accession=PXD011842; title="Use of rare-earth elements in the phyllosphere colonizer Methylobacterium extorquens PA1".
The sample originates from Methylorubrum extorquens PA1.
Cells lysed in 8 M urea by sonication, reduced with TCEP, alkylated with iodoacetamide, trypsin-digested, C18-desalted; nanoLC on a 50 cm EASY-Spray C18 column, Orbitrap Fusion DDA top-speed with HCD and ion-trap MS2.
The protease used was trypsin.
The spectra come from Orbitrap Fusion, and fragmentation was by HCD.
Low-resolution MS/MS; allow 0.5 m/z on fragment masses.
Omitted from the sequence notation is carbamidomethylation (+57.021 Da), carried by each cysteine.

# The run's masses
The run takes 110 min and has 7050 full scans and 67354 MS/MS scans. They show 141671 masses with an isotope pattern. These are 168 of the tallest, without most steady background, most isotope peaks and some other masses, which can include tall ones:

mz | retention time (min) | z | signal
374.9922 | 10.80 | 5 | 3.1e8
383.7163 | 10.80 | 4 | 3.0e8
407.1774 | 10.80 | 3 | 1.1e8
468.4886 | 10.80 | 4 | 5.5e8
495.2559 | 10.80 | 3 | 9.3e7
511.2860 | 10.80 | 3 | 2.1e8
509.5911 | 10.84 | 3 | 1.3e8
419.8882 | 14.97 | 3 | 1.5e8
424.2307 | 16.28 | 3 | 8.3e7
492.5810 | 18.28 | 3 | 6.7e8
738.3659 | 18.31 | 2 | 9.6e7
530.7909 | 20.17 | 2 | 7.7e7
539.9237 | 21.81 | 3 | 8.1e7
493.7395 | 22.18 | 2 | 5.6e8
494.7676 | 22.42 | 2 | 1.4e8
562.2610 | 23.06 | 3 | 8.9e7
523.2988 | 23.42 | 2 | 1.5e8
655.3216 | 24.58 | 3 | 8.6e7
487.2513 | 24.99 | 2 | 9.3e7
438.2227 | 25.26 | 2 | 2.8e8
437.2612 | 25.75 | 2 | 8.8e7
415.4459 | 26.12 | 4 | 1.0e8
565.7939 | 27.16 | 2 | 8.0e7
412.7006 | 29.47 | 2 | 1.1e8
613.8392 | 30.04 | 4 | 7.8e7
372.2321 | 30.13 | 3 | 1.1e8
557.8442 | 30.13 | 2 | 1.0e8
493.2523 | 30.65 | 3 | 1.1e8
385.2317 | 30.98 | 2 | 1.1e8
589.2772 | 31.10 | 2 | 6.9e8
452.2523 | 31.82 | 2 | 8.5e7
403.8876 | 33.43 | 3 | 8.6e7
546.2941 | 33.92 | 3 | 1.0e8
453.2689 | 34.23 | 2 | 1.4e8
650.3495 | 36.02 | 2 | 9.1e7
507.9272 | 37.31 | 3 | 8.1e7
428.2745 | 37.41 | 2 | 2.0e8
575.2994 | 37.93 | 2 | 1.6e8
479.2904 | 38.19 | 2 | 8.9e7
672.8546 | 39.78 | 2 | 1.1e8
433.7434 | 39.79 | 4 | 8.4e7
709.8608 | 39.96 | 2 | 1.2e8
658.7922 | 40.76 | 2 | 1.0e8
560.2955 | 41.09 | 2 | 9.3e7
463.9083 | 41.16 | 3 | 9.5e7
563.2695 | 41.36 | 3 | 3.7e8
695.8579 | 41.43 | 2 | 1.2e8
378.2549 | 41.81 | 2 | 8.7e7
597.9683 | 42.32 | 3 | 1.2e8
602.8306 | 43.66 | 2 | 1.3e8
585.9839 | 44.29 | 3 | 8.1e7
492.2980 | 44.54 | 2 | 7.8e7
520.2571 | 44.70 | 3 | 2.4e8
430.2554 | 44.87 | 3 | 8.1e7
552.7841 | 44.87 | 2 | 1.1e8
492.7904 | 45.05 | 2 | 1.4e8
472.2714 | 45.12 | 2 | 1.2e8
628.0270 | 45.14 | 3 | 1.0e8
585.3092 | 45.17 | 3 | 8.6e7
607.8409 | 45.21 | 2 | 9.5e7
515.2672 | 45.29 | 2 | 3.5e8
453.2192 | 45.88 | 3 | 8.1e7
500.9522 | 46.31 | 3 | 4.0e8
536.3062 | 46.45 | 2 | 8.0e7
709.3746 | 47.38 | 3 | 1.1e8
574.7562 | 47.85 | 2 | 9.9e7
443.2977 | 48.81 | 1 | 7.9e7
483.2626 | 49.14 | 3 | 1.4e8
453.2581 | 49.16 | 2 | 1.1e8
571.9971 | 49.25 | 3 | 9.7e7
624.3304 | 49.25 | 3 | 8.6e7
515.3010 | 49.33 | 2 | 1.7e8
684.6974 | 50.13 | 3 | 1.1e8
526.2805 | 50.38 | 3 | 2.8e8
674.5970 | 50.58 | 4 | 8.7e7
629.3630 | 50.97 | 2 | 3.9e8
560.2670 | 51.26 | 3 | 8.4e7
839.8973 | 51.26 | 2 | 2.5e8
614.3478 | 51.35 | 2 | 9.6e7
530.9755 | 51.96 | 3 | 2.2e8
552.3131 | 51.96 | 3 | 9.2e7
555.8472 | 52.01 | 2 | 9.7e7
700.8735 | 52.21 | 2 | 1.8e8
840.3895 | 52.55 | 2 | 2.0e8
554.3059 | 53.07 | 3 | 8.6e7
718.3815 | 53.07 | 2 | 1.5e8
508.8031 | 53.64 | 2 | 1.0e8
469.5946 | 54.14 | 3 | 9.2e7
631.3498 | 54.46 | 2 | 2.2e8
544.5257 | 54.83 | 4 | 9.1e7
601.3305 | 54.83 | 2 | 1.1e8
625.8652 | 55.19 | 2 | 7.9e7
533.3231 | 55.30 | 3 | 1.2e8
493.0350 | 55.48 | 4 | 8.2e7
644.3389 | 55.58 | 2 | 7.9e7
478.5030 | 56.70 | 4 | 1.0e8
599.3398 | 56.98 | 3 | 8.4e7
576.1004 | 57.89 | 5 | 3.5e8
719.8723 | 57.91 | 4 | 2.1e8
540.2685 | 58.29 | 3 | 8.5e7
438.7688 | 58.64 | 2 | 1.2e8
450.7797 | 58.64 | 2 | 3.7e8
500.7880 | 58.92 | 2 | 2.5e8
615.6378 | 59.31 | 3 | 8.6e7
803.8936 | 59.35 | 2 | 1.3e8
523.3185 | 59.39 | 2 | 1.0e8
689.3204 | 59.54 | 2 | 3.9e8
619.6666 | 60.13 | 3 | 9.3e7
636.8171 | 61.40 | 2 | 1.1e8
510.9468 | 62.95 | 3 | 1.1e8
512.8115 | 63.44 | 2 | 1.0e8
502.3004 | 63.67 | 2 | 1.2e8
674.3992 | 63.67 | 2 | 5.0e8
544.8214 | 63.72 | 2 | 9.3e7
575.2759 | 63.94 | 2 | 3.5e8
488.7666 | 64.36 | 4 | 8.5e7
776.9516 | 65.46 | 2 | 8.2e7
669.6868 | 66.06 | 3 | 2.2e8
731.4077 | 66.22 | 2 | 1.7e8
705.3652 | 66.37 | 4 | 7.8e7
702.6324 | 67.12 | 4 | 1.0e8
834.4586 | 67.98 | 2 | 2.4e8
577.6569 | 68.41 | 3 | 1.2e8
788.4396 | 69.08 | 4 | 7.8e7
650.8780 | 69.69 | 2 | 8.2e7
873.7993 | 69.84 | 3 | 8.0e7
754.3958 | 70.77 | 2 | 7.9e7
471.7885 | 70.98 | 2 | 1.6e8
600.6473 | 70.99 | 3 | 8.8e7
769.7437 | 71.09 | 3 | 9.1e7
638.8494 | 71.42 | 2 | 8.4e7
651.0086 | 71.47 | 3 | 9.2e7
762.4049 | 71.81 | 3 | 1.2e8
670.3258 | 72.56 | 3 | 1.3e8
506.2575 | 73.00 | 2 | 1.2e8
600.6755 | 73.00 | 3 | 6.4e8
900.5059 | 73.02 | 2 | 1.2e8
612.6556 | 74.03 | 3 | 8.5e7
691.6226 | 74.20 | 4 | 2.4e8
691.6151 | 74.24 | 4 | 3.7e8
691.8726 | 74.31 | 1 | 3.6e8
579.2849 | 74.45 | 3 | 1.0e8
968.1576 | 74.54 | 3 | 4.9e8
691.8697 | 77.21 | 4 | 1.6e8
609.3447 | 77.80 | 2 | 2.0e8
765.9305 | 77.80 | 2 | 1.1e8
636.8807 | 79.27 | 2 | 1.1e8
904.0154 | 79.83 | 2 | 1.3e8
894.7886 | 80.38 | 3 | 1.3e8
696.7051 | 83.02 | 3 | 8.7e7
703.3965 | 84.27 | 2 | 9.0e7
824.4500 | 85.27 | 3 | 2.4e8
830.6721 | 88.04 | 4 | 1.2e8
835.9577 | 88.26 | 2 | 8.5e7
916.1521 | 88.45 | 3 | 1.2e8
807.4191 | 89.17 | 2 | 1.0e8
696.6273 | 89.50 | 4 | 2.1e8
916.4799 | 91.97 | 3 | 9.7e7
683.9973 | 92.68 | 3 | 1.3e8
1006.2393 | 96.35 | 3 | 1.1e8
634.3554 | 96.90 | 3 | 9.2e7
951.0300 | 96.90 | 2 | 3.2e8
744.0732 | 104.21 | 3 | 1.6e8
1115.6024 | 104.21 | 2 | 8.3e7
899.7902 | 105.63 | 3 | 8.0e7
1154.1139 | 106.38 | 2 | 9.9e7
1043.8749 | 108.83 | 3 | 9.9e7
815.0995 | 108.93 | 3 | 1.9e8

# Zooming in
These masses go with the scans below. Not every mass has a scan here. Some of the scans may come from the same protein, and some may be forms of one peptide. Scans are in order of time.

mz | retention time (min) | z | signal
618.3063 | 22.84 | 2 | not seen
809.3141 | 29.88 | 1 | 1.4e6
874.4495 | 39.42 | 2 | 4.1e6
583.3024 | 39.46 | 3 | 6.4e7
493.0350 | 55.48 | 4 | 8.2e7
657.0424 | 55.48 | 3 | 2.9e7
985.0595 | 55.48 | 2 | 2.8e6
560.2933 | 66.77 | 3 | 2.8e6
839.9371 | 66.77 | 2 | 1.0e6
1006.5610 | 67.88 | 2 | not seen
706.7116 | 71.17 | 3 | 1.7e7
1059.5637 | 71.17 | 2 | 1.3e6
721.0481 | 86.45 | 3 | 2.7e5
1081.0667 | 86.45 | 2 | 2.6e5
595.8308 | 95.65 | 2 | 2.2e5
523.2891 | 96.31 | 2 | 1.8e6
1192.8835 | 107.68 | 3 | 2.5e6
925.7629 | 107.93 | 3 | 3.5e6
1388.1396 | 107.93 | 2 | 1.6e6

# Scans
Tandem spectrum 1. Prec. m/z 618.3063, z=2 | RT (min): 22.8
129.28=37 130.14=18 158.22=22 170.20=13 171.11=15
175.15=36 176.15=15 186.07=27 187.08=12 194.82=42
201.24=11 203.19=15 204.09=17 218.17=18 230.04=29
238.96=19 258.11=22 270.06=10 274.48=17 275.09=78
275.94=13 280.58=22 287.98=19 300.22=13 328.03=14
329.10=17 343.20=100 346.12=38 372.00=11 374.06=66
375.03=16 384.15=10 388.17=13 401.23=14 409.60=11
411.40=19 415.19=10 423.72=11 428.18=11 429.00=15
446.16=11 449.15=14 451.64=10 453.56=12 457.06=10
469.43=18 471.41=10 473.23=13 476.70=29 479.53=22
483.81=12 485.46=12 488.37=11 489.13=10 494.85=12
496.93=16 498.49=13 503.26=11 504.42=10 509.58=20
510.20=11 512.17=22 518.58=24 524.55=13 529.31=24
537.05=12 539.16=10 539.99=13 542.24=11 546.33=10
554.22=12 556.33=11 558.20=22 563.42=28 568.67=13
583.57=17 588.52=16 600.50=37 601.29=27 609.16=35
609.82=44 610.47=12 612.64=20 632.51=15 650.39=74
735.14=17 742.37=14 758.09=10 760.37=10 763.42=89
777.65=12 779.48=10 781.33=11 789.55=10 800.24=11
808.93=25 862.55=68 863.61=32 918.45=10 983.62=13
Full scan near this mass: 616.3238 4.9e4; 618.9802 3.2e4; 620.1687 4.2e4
Match: CNVVISGGTGSGK (secure)
Protein: Protein kinase (BK022_17940, A0A1S1NXZ8, Methylorubrum extorquens)
Assignments:
204.09	y2
258.11	b2-NH3
275.09	b2
346.12	a3
374.06	b3
375.03	b3 M+1
473.23	b4
546.33	y7-NH3
563.42	y7
609.16	precursor-H2O(2+)
650.39	y8
763.42	y9
862.55	y10
863.61	y10 M+1

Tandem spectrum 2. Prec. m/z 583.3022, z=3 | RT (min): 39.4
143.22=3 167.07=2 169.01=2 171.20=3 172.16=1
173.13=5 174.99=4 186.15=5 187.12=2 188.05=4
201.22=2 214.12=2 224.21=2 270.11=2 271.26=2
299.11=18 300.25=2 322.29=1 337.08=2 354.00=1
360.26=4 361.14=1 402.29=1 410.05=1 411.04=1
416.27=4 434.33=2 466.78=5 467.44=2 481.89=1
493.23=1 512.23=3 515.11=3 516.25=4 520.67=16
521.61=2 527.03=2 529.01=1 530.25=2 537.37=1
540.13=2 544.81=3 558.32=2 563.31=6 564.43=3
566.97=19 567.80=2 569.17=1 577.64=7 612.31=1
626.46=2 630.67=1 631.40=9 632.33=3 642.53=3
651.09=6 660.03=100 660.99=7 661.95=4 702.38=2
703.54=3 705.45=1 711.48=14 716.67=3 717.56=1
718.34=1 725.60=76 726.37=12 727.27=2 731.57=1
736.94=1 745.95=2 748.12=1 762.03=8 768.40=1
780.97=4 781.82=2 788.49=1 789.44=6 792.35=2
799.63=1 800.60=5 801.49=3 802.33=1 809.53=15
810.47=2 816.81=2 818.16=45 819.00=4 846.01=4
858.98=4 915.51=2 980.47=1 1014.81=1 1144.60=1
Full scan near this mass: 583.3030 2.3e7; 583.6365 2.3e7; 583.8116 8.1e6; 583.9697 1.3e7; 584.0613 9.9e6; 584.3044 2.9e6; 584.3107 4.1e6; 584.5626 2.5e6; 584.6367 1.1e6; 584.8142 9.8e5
Match: LGQMGETVNVRPGYAR (secure)
Protein: Large ribosomal subunit protein bL9 (rplI, A9W8G1, Methylorubrum extorquens)
Assignments:
143.22	a2
171.20	b2
174.99	y1
299.11	b3
360.26	y6(2+)
466.78	y8(2+)
516.25	y9(2+)
520.67	y14-H2O(3+)
563.31	y5
564.43	y5 M+1
566.97	y10(2+)
631.40	y11(2+)
660.03	y12(2+)
725.60	y13(2+)
789.44	y14(2+)
818.16	y15(2+)

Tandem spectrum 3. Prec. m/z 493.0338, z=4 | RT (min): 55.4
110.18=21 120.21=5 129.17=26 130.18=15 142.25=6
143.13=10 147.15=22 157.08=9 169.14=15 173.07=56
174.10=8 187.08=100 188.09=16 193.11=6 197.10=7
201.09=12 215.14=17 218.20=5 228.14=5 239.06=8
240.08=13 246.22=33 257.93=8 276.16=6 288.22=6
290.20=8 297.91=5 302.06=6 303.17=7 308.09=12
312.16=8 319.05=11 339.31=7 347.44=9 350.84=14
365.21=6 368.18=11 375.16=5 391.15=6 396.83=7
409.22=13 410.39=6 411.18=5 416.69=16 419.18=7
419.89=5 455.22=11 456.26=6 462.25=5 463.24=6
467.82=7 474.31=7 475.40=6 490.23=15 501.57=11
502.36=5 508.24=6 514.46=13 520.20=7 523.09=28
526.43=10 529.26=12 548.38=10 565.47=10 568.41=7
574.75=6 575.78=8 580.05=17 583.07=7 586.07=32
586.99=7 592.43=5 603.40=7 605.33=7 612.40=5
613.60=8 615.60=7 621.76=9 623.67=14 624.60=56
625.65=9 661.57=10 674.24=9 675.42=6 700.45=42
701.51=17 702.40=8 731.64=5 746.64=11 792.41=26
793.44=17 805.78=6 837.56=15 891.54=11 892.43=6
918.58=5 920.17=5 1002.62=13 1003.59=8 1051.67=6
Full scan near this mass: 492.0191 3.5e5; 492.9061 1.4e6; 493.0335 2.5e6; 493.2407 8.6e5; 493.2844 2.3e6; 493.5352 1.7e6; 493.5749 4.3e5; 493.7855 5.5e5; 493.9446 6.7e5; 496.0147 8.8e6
Match: TLGLHTVPVTLHPEVEVK (secure)
Protein: Large ribosomal subunit protein bL9 (rplI, A9W8G1, Methylorubrum extorquens)
Assignments:
110.18	imm. H
129.17	y1-H2O
147.15	y1
187.08	a2
215.14	b2
246.22	y2
312.16	b6(2+)
350.84	y6(2+)
474.31	y4
501.57	b10-H2O(2+)
526.43	y9(2+)
529.26	y14(3+)
586.07	y16(3+)
603.40	y5
624.60	y11(2+)
674.24	y12(2+)
700.45	y6
701.51	y6 M+1
837.56	y7
918.58	b9
1051.67	y9

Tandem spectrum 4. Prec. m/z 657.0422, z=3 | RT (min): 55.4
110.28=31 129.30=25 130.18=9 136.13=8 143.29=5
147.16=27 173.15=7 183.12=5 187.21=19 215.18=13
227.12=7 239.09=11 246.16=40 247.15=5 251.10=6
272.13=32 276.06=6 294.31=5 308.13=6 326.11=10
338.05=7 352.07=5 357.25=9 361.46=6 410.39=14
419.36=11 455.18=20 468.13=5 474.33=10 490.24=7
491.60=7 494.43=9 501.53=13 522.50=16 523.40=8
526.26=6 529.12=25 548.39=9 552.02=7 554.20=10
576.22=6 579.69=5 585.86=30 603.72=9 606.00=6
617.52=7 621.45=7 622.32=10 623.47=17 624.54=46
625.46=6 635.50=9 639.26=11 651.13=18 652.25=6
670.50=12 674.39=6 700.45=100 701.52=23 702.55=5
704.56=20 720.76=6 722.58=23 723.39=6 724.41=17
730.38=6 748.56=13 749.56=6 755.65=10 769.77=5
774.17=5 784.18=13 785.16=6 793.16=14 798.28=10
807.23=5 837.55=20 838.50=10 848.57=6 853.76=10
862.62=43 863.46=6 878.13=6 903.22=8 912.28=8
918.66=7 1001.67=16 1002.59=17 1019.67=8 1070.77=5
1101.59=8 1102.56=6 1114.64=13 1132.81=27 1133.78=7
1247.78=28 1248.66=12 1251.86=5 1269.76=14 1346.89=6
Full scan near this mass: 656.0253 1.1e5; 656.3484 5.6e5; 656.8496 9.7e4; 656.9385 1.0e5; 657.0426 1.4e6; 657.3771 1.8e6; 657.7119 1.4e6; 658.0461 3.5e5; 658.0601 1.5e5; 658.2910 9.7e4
The same neutral mass as scan 3, in a different charge state and at about the same time. Shared peaks include scan 3's y1, y2, y4, y6, y7, y11(2+), y14(3+) and y16(3+).
Match: TLGLHTVPVTLHPEVEVK (secure)
Protein: Large ribosomal subunit protein bL9 (rplI, A9W8G1, Methylorubrum extorquens)
Assignments:
110.28	imm. H
147.16	y1
187.21	a2
215.18	b2
246.16	y2
272.13	b3
357.25	y3-H2O or a4
410.39	b8(2+)
419.36	y7(2+)
474.33	y4
494.43	a5
501.53	b10-H2O(2+)
522.50	b5
529.12	y14(3+)
585.86	y16(3+)
623.47	b6
624.54	y11(2+)
635.50	b12(2+)
651.13	precursor-H2O(3+)
700.45	y6
701.52	y6 M+1
704.56	b7-H2O
722.58	b7
723.39	b7 M+1
724.41	y13(2+)
748.56	b14(2+)
784.18	y14-H2O(2+)
793.16	y14(2+)
798.28	b15(2+)
837.55	y7
838.50	y7 M+1
853.76	b16-H2O(2+)
862.62	b16(2+)
878.13	y16(2+)
912.28	b17(2+)
918.66	b9
1001.67	b10-H2O
1019.67	b10
1132.81	b11
1133.78	b11 M+1
1247.78	y11
1248.66	y11 M+1
1251.86	b12-H2O
1269.76	b12
1346.89	y12

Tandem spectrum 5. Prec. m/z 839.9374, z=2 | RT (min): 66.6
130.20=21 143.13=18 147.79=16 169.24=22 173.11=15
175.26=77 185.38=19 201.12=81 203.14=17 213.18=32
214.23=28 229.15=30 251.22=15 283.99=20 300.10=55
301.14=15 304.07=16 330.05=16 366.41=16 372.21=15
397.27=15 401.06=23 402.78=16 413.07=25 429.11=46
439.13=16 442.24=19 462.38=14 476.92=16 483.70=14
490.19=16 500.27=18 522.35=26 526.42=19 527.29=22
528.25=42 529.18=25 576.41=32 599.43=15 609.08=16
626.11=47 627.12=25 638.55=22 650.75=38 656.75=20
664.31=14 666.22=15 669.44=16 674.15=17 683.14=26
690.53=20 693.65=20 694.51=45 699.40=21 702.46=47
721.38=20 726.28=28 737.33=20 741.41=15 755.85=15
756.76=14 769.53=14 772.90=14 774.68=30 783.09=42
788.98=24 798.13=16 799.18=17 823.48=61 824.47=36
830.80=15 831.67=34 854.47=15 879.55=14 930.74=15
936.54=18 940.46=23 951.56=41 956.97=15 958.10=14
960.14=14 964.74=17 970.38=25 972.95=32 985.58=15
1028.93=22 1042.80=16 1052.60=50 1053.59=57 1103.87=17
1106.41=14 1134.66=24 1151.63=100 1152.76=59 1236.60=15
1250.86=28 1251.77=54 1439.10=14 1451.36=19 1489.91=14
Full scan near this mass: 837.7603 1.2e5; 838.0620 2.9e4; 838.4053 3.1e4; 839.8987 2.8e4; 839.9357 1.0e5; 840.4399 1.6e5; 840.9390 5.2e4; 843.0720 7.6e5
Match: DLAEVVTKEGFSVER (secure)
Protein: Large ribosomal subunit protein bL9 (rplI, A9W8G1, Methylorubrum extorquens)
Assignments:
175.26	y1
201.12	a2
229.15	b2
300.10	b3
304.07	y2
429.11	b4
490.19	y4
500.27	a5
528.25	b5
576.41	y10(2+)
599.43	a6
626.11	y11(2+)
690.53	y12(2+)
694.51	y6
823.48	y7
824.47	y7 M+1
951.56	y8
985.58	b9
1052.60	y9
1134.66	y10-NH3
1151.63	y10
1152.76	y10 M+1
1250.86	y11

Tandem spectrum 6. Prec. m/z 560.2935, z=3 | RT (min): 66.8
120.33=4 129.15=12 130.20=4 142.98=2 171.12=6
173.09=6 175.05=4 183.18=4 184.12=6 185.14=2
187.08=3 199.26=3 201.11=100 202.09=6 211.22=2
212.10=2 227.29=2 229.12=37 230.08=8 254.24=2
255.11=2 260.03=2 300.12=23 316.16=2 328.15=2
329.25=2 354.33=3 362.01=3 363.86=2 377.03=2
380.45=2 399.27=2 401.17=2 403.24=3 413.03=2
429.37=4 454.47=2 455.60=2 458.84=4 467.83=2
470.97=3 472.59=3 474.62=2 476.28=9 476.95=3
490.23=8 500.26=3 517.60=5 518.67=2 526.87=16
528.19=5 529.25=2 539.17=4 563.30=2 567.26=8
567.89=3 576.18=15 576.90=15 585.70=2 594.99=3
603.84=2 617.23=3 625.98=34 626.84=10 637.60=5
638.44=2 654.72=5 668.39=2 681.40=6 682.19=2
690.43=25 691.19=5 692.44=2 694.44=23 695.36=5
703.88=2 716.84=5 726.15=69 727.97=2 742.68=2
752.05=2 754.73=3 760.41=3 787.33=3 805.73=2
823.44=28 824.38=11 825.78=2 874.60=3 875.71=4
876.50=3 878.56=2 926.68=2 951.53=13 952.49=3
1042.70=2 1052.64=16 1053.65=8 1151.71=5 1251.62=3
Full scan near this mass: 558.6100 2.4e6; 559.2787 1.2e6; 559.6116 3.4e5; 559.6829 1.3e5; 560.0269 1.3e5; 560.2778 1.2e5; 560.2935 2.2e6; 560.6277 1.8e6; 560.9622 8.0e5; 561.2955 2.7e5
Same neutral mass as scan 5, in a different charge state and at about the same time. The peaks in common include that scan's y6, y7, y8, y9, y10, y10(2+), y11(2+) and y12(2+).
Match: DLAEVVTKEGFSVER (secure)
Protein: Large ribosomal subunit protein bL9 (rplI, A9W8G1, Methylorubrum extorquens)
Assignments:
175.05	y1
201.11	a2
229.12	b2
300.12	b3
476.28	y8(2+)
490.23	y4
526.87	y9(2+)
528.19	b5
529.25	b5 M+1
567.26	y10-H2O(2+)
576.18	y10(2+)
625.98	y11(2+)
690.43	y12(2+)
694.44	y6
695.36	y6 M+1
726.15	y13(2+)
823.44	y7
824.38	y7 M+1
951.53	y8
952.49	y8 M+1
1042.70	b10
1052.64	y9
1053.65	y9 M+1
1151.71	y10

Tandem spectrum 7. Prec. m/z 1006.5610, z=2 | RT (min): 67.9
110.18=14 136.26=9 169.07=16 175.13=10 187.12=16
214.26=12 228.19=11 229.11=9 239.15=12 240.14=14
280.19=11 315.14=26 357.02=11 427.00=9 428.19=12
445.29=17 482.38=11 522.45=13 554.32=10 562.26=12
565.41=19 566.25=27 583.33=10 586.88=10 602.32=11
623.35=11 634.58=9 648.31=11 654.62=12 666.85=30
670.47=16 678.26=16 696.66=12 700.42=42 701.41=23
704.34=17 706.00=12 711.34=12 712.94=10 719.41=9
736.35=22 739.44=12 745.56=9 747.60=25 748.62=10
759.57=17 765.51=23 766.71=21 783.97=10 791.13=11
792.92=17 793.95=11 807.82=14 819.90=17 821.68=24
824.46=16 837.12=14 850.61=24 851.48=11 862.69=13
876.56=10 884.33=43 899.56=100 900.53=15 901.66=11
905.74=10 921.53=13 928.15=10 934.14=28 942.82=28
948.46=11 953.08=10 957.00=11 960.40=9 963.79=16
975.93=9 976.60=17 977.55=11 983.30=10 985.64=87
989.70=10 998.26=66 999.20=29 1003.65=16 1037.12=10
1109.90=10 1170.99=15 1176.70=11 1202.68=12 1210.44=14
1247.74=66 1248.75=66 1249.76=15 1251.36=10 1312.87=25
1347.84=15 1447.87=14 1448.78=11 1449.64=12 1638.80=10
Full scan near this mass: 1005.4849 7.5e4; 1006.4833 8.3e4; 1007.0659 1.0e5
Compared with scan 4, this peptide measures about 43.00 Da heavier. Recurring here: that scan's y6 and y11. Shifted by that mass, divided by the ion's charge: that scan's b3 to 315.14, b5 to 565.41, b7 to 765.51, b12 to 1312.87, b16(2+) to 884.33.
Match: (+43.01)-TLGLHTVPVTLHPEVEVK (probable)
Protein: Large ribosomal subunit protein bL9 (rplI, A9W8G1, Methylorubrum extorquens)
Assignments:
110.18	imm. H
240.14	b2-H2O
315.14	b3
428.19	b4
565.41	b5
700.42	y6
701.41	y6 M+1
765.51	b7
862.69	b8
884.33	b16(2+)
1247.74	y11
1248.75	y11 M+1
1312.87	b12
1447.87	y13
1448.78	y13 M+1

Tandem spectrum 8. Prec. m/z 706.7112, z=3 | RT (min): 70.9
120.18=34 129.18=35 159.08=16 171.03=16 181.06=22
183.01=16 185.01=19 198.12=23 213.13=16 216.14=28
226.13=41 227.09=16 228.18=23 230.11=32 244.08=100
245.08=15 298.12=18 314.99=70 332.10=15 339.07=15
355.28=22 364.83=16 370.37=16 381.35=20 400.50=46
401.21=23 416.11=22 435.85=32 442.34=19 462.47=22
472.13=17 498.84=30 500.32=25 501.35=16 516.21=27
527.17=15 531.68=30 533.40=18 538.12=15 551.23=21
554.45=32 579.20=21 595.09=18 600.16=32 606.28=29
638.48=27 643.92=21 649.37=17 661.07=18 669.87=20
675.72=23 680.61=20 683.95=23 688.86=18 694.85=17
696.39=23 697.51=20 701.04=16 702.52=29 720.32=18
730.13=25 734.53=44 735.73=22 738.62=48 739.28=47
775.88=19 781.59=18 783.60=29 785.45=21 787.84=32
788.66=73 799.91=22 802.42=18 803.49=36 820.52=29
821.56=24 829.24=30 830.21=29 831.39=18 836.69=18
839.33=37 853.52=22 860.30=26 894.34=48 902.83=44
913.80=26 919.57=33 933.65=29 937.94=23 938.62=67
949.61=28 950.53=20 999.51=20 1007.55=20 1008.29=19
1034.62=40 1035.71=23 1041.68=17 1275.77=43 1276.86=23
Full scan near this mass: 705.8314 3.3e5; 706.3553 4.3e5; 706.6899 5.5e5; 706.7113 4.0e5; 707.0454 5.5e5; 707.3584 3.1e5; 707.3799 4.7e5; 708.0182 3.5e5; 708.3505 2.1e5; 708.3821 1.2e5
Match: NEAQTVAEKLDGQSFVLIR (secure)
Protein: Large ribosomal subunit protein bL9 (rplI, A9W8G1, Methylorubrum extorquens)
Assignments:
120.18	imm. F
216.14	a2
226.13	b2-H2O
244.08	b2
298.12	b3-NH3
401.21	y3
500.32	y4
600.16	b11(2+)
638.48	y11(2+)
696.39	b7-H2O
701.04	precursor-H2O(3+)
734.53	y6
735.73	y6 M+1
738.62	y13(2+)
787.84	y14(2+)
902.83	y16(2+)
919.57	y8
1034.62	y9
1035.71	y9 M+1
1275.77	y11
1276.86	y11 M+1

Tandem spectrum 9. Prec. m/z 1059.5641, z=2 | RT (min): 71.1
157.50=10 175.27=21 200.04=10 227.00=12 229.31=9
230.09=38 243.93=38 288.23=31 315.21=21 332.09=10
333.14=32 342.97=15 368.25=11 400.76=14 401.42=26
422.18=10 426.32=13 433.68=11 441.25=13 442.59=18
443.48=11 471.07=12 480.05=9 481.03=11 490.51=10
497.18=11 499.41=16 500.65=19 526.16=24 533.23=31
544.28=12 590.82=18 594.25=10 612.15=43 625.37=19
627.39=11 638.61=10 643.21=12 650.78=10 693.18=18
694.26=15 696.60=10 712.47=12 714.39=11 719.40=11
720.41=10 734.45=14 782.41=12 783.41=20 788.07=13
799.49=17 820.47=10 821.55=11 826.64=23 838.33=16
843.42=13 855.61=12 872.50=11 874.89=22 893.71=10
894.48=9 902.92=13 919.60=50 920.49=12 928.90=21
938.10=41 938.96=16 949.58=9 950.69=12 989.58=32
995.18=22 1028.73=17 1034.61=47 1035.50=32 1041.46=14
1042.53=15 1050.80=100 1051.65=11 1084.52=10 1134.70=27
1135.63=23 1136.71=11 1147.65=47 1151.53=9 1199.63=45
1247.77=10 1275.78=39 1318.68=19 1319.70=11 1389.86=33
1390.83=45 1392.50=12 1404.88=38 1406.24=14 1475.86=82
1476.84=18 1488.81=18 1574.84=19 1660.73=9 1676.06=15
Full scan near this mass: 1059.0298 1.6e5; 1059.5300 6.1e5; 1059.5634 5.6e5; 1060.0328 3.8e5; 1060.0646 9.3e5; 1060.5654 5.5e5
Same neutral mass as scan 8, in a different charge state and at about the same time. Shared peaks include scan 8's y3, y6, y8, y9, y11, y11(2+) and y14(2+).
Match: NEAQTVAEKLDGQSFVLIR (secure)
Protein: Large ribosomal subunit protein bL9 (rplI, A9W8G1, Methylorubrum extorquens)
Assignments:
175.27	y1
227.00	b2-NH3
288.23	y2
315.21	b3
401.42	y3
526.16	b5-H2O
544.28	b5
625.37	b6-H2O
638.61	y11(2+)
643.21	b6
714.39	b7
734.45	y6
788.07	y14(2+)
843.42	b8
919.60	y8
920.49	y8 M+1
938.10	y17(2+)
1034.61	y9
1035.50	y9 M+1
1050.80	precursor-H2O(2+)
1084.52	b10
1147.65	y10
1199.63	b11
1275.78	y11
1404.88	y12
1475.86	y13
1476.84	y13 M+1
1574.84	y14
1676.06	y15

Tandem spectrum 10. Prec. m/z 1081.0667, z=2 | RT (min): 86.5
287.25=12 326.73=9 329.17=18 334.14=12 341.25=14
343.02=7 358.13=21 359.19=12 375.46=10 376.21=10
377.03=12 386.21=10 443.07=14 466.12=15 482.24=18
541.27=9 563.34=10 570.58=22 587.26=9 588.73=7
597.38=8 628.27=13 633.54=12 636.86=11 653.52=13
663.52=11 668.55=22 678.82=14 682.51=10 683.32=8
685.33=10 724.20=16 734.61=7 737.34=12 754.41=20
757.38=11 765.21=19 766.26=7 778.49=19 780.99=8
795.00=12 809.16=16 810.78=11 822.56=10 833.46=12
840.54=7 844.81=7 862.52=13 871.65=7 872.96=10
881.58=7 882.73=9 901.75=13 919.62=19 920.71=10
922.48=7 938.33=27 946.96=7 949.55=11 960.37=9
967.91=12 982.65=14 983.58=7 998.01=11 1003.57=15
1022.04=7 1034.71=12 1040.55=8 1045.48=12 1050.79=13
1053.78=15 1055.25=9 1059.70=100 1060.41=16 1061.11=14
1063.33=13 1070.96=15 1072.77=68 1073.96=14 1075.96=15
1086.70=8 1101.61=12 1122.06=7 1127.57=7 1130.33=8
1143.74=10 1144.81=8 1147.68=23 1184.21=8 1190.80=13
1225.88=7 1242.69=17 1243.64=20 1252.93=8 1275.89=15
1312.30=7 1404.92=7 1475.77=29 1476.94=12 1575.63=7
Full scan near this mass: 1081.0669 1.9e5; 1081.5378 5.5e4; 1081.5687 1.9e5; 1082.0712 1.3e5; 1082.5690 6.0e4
Relative to scan 9, the neutral mass is about 43.01 Da heavier. Shared peaks include that scan's y6, y8, y9, y10, y11, y12 and y13. Shifted by that mass: scan 9's b3 to 358.13, b5 to 587.26, b7 to 757.38, b10 to 1127.57, b11 to 1242.69.
Match: (+43.01)-NEAQTVAEKLDGQSFVLIR (probable)
Protein: Large ribosomal subunit protein bL9 (rplI, A9W8G1, Methylorubrum extorquens)
Assignments:
287.25	b2
341.25	b3-NH3
358.13	b3
587.26	b5
734.61	y6
757.38	b7
862.52	y7
919.62	y8
920.71	y8 M+1
1034.71	y9
1127.57	b10
1147.68	y10
1242.69	b11
1275.89	y11
1404.92	y12
1475.77	y13
1476.94	y13 M+1

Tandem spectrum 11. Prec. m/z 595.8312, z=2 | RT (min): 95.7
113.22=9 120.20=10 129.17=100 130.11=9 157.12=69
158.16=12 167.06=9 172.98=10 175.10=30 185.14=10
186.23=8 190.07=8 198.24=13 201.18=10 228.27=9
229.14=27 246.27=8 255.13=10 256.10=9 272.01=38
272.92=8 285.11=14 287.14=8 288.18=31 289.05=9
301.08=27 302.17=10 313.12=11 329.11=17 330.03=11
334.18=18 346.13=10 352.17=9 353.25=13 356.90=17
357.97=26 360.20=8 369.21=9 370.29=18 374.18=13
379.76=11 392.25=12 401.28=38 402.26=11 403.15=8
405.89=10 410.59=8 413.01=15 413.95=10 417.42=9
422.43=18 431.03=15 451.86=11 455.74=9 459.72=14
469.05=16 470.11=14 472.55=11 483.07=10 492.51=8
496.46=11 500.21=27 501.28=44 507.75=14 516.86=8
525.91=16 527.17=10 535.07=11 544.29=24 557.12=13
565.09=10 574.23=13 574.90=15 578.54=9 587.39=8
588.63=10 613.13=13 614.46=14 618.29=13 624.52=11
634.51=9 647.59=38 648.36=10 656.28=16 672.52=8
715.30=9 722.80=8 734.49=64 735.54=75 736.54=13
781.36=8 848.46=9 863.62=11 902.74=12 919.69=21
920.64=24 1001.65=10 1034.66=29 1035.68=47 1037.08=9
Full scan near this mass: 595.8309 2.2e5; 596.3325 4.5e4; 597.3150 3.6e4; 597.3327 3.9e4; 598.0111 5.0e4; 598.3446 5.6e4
Compared with scan 10, this peptide measures about 970.47 Da lighter. Recurring here: that scan's y6 and y9. Moved by the same mass: that scan's b10 to 157.12 (b1 here), b11 to 272.01 (b2 here).
Match: (+43.01)-LDGQSFVLIR (probable)
Protein: Large ribosomal subunit protein bL9 (rplI, A9W8G1, Methylorubrum extorquens)
Assignments:
120.20	imm. F
129.17	a1
157.12	b1
175.10	y1
272.01	b2
288.18	y2
301.08	a3
329.11	b3
401.28	y3
402.26	y3 M+1
527.17	b5-NH3
544.29	b5
647.59	y5
734.49	y6
1034.66	y9

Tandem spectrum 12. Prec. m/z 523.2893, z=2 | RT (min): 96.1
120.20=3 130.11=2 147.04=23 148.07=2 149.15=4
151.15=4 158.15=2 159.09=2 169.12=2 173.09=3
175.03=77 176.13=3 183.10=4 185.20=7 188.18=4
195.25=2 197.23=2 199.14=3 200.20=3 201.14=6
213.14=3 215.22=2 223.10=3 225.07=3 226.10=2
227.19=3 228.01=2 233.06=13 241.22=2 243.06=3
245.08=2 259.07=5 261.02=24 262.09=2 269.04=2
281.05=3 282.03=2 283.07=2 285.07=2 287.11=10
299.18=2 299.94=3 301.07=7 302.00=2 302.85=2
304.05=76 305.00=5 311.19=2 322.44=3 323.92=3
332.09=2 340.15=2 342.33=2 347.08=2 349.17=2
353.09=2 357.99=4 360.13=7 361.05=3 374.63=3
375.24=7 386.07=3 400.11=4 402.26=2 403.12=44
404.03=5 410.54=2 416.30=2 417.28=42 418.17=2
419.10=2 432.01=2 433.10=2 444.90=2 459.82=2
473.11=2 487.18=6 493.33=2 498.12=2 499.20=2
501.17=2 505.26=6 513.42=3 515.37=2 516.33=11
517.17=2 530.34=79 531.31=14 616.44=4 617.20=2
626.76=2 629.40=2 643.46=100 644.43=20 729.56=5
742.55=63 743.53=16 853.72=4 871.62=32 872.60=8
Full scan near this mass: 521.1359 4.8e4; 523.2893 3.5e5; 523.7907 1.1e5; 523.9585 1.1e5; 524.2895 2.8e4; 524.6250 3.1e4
Match: (+43.01)-MEVILLER (probable)
Protein: Large ribosomal subunit protein bL9 (rplI, A9W8G1, Methylorubrum extorquens)
Assignments:
147.04	a1
158.15	y1-NH3
175.03	b1 or y1
287.11	y2-NH3 or b2-NH3
304.05	b2 or y2
375.24	a3
403.12	b3
404.03	b3 M+1
417.28	y3
418.17	y3 M+1
513.42	y4-NH3
516.33	b4
517.17	b4 M+1
530.34	y4
531.31	y4 M+1
629.40	b5
643.46	y5
644.43	y5 M+1
742.55	y6
743.53	y6 M+1
871.62	y7
872.60	y7 M+1

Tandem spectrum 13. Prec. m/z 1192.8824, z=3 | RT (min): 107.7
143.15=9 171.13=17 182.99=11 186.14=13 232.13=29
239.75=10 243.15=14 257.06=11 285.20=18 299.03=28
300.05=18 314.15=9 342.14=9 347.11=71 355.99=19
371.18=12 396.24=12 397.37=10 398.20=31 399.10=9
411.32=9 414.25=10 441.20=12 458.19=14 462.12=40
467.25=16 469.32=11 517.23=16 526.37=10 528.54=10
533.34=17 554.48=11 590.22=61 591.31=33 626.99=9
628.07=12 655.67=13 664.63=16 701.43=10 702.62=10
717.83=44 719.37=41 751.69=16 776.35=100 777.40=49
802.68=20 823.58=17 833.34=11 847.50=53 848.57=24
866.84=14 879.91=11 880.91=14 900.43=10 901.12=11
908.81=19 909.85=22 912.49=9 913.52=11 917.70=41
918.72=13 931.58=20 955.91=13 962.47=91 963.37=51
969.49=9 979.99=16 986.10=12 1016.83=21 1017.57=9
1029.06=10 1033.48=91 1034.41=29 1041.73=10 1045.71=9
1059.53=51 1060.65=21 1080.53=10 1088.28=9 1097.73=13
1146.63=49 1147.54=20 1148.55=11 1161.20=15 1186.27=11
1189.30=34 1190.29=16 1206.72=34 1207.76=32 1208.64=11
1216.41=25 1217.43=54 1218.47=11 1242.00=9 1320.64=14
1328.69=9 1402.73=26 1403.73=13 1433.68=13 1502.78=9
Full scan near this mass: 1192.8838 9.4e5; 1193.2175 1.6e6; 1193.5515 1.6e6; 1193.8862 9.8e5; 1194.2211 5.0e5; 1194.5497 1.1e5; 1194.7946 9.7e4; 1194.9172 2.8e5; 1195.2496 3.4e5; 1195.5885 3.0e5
Match: unidentified

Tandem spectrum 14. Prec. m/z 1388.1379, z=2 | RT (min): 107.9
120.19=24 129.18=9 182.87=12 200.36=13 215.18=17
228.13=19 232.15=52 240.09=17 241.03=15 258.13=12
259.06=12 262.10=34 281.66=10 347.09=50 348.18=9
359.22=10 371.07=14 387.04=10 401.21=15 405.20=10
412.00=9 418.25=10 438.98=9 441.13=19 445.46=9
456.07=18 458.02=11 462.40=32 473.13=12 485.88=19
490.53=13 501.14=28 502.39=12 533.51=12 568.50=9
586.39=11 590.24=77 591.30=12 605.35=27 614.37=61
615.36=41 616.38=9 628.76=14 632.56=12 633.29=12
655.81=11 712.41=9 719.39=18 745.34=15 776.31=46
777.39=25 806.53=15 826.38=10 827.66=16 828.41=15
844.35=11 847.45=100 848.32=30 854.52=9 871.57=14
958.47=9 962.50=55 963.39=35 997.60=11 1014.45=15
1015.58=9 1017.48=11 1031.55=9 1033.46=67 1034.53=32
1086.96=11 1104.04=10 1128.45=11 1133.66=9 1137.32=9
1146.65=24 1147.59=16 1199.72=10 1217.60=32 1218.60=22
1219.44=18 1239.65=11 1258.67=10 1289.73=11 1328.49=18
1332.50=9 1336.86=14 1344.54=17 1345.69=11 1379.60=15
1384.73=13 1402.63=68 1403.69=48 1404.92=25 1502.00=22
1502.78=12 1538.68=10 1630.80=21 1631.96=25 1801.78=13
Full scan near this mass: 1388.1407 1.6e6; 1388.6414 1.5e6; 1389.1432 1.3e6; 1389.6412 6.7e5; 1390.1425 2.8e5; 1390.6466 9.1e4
Match: EQFNLDDLGLEVGQALADAGEGADDRG (secure)
Protein: Large ribosomal subunit protein bL9 (rplI, A9W8G1, Methylorubrum extorquens)
Assignments:
120.19	imm. F
215.18	y2-NH3
232.15	y2
240.09	b2-H2O
258.13	b2
347.09	y3
405.20	b3
462.40	y4
501.14	b4-H2O
533.51	y5
590.24	y6
591.30	y6 M+1
614.37	b5-H2O
632.56	b5
719.39	y7
776.31	y8
777.39	y8 M+1
844.35	b7-H2O
847.45	y9
848.32	y9 M+1
958.47	b8-NH3
962.50	y10
963.39	y10 M+1
1014.45	b9-H2O
1033.46	y11
1034.53	y11 M+1
1128.45	b10-NH3 or y12-H2O
1146.65	y12
1147.59	y12 M+1
1217.60	y13
1218.60	y13 M+1
1384.73	y15-H2O
1402.63	y15
1403.69	y15 M+1
1630.80	y17
1631.96	y17 M+1

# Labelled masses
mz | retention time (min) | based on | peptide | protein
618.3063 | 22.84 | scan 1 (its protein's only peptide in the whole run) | CNVVISGGTGSGK | Protein kinase (A0A1S1NXZ8) (rests on one peptide)
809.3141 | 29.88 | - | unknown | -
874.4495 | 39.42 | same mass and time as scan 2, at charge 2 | LGQMGETVNVRPGYAR | rplI
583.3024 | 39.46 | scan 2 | LGQMGETVNVRPGYAR | rplI
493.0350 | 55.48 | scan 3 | TLGLHTVPVTLHPEVEVK | rplI
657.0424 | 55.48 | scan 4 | TLGLHTVPVTLHPEVEVK | rplI
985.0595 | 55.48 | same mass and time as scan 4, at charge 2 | TLGLHTVPVTLHPEVEVK | rplI
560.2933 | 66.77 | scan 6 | DLAEVVTKEGFSVER | rplI
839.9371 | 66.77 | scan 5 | DLAEVVTKEGFSVER | rplI
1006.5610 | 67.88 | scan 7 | (+43.01)-TLGLHTVPVTLHPEVEVK | rplI
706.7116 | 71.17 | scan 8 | NEAQTVAEKLDGQSFVLIR | rplI
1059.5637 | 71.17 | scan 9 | NEAQTVAEKLDGQSFVLIR | rplI
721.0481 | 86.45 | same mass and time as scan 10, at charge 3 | (+43.01)-NEAQTVAEKLDGQSFVLIR | rplI
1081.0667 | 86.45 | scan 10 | (+43.01)-NEAQTVAEKLDGQSFVLIR | rplI
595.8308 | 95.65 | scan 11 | (+43.01)-LDGQSFVLIR | rplI
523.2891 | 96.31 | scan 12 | (+43.01)-MEVILLER | rplI
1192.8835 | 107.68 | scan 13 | unknown | -
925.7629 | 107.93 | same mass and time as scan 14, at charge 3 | EQFNLDDLGLEVGQALADAGEGADDRG | rplI
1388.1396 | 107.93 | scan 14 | EQFNLDDLGLEVGQALADAGEGADDRG | rplI

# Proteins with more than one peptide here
- Scans 2, 3, 4, 5, 6, 7, 8, 9, 10, 11, 12 and 14: 7 peptides of Large ribosomal subunit protein bL9 (rplI, A9W8G1, Methylorubrum extorquens). These scans cover residues 1-8, 12-27, 63-81, 97-111, 122-139 and 164-190 of its 190 residues.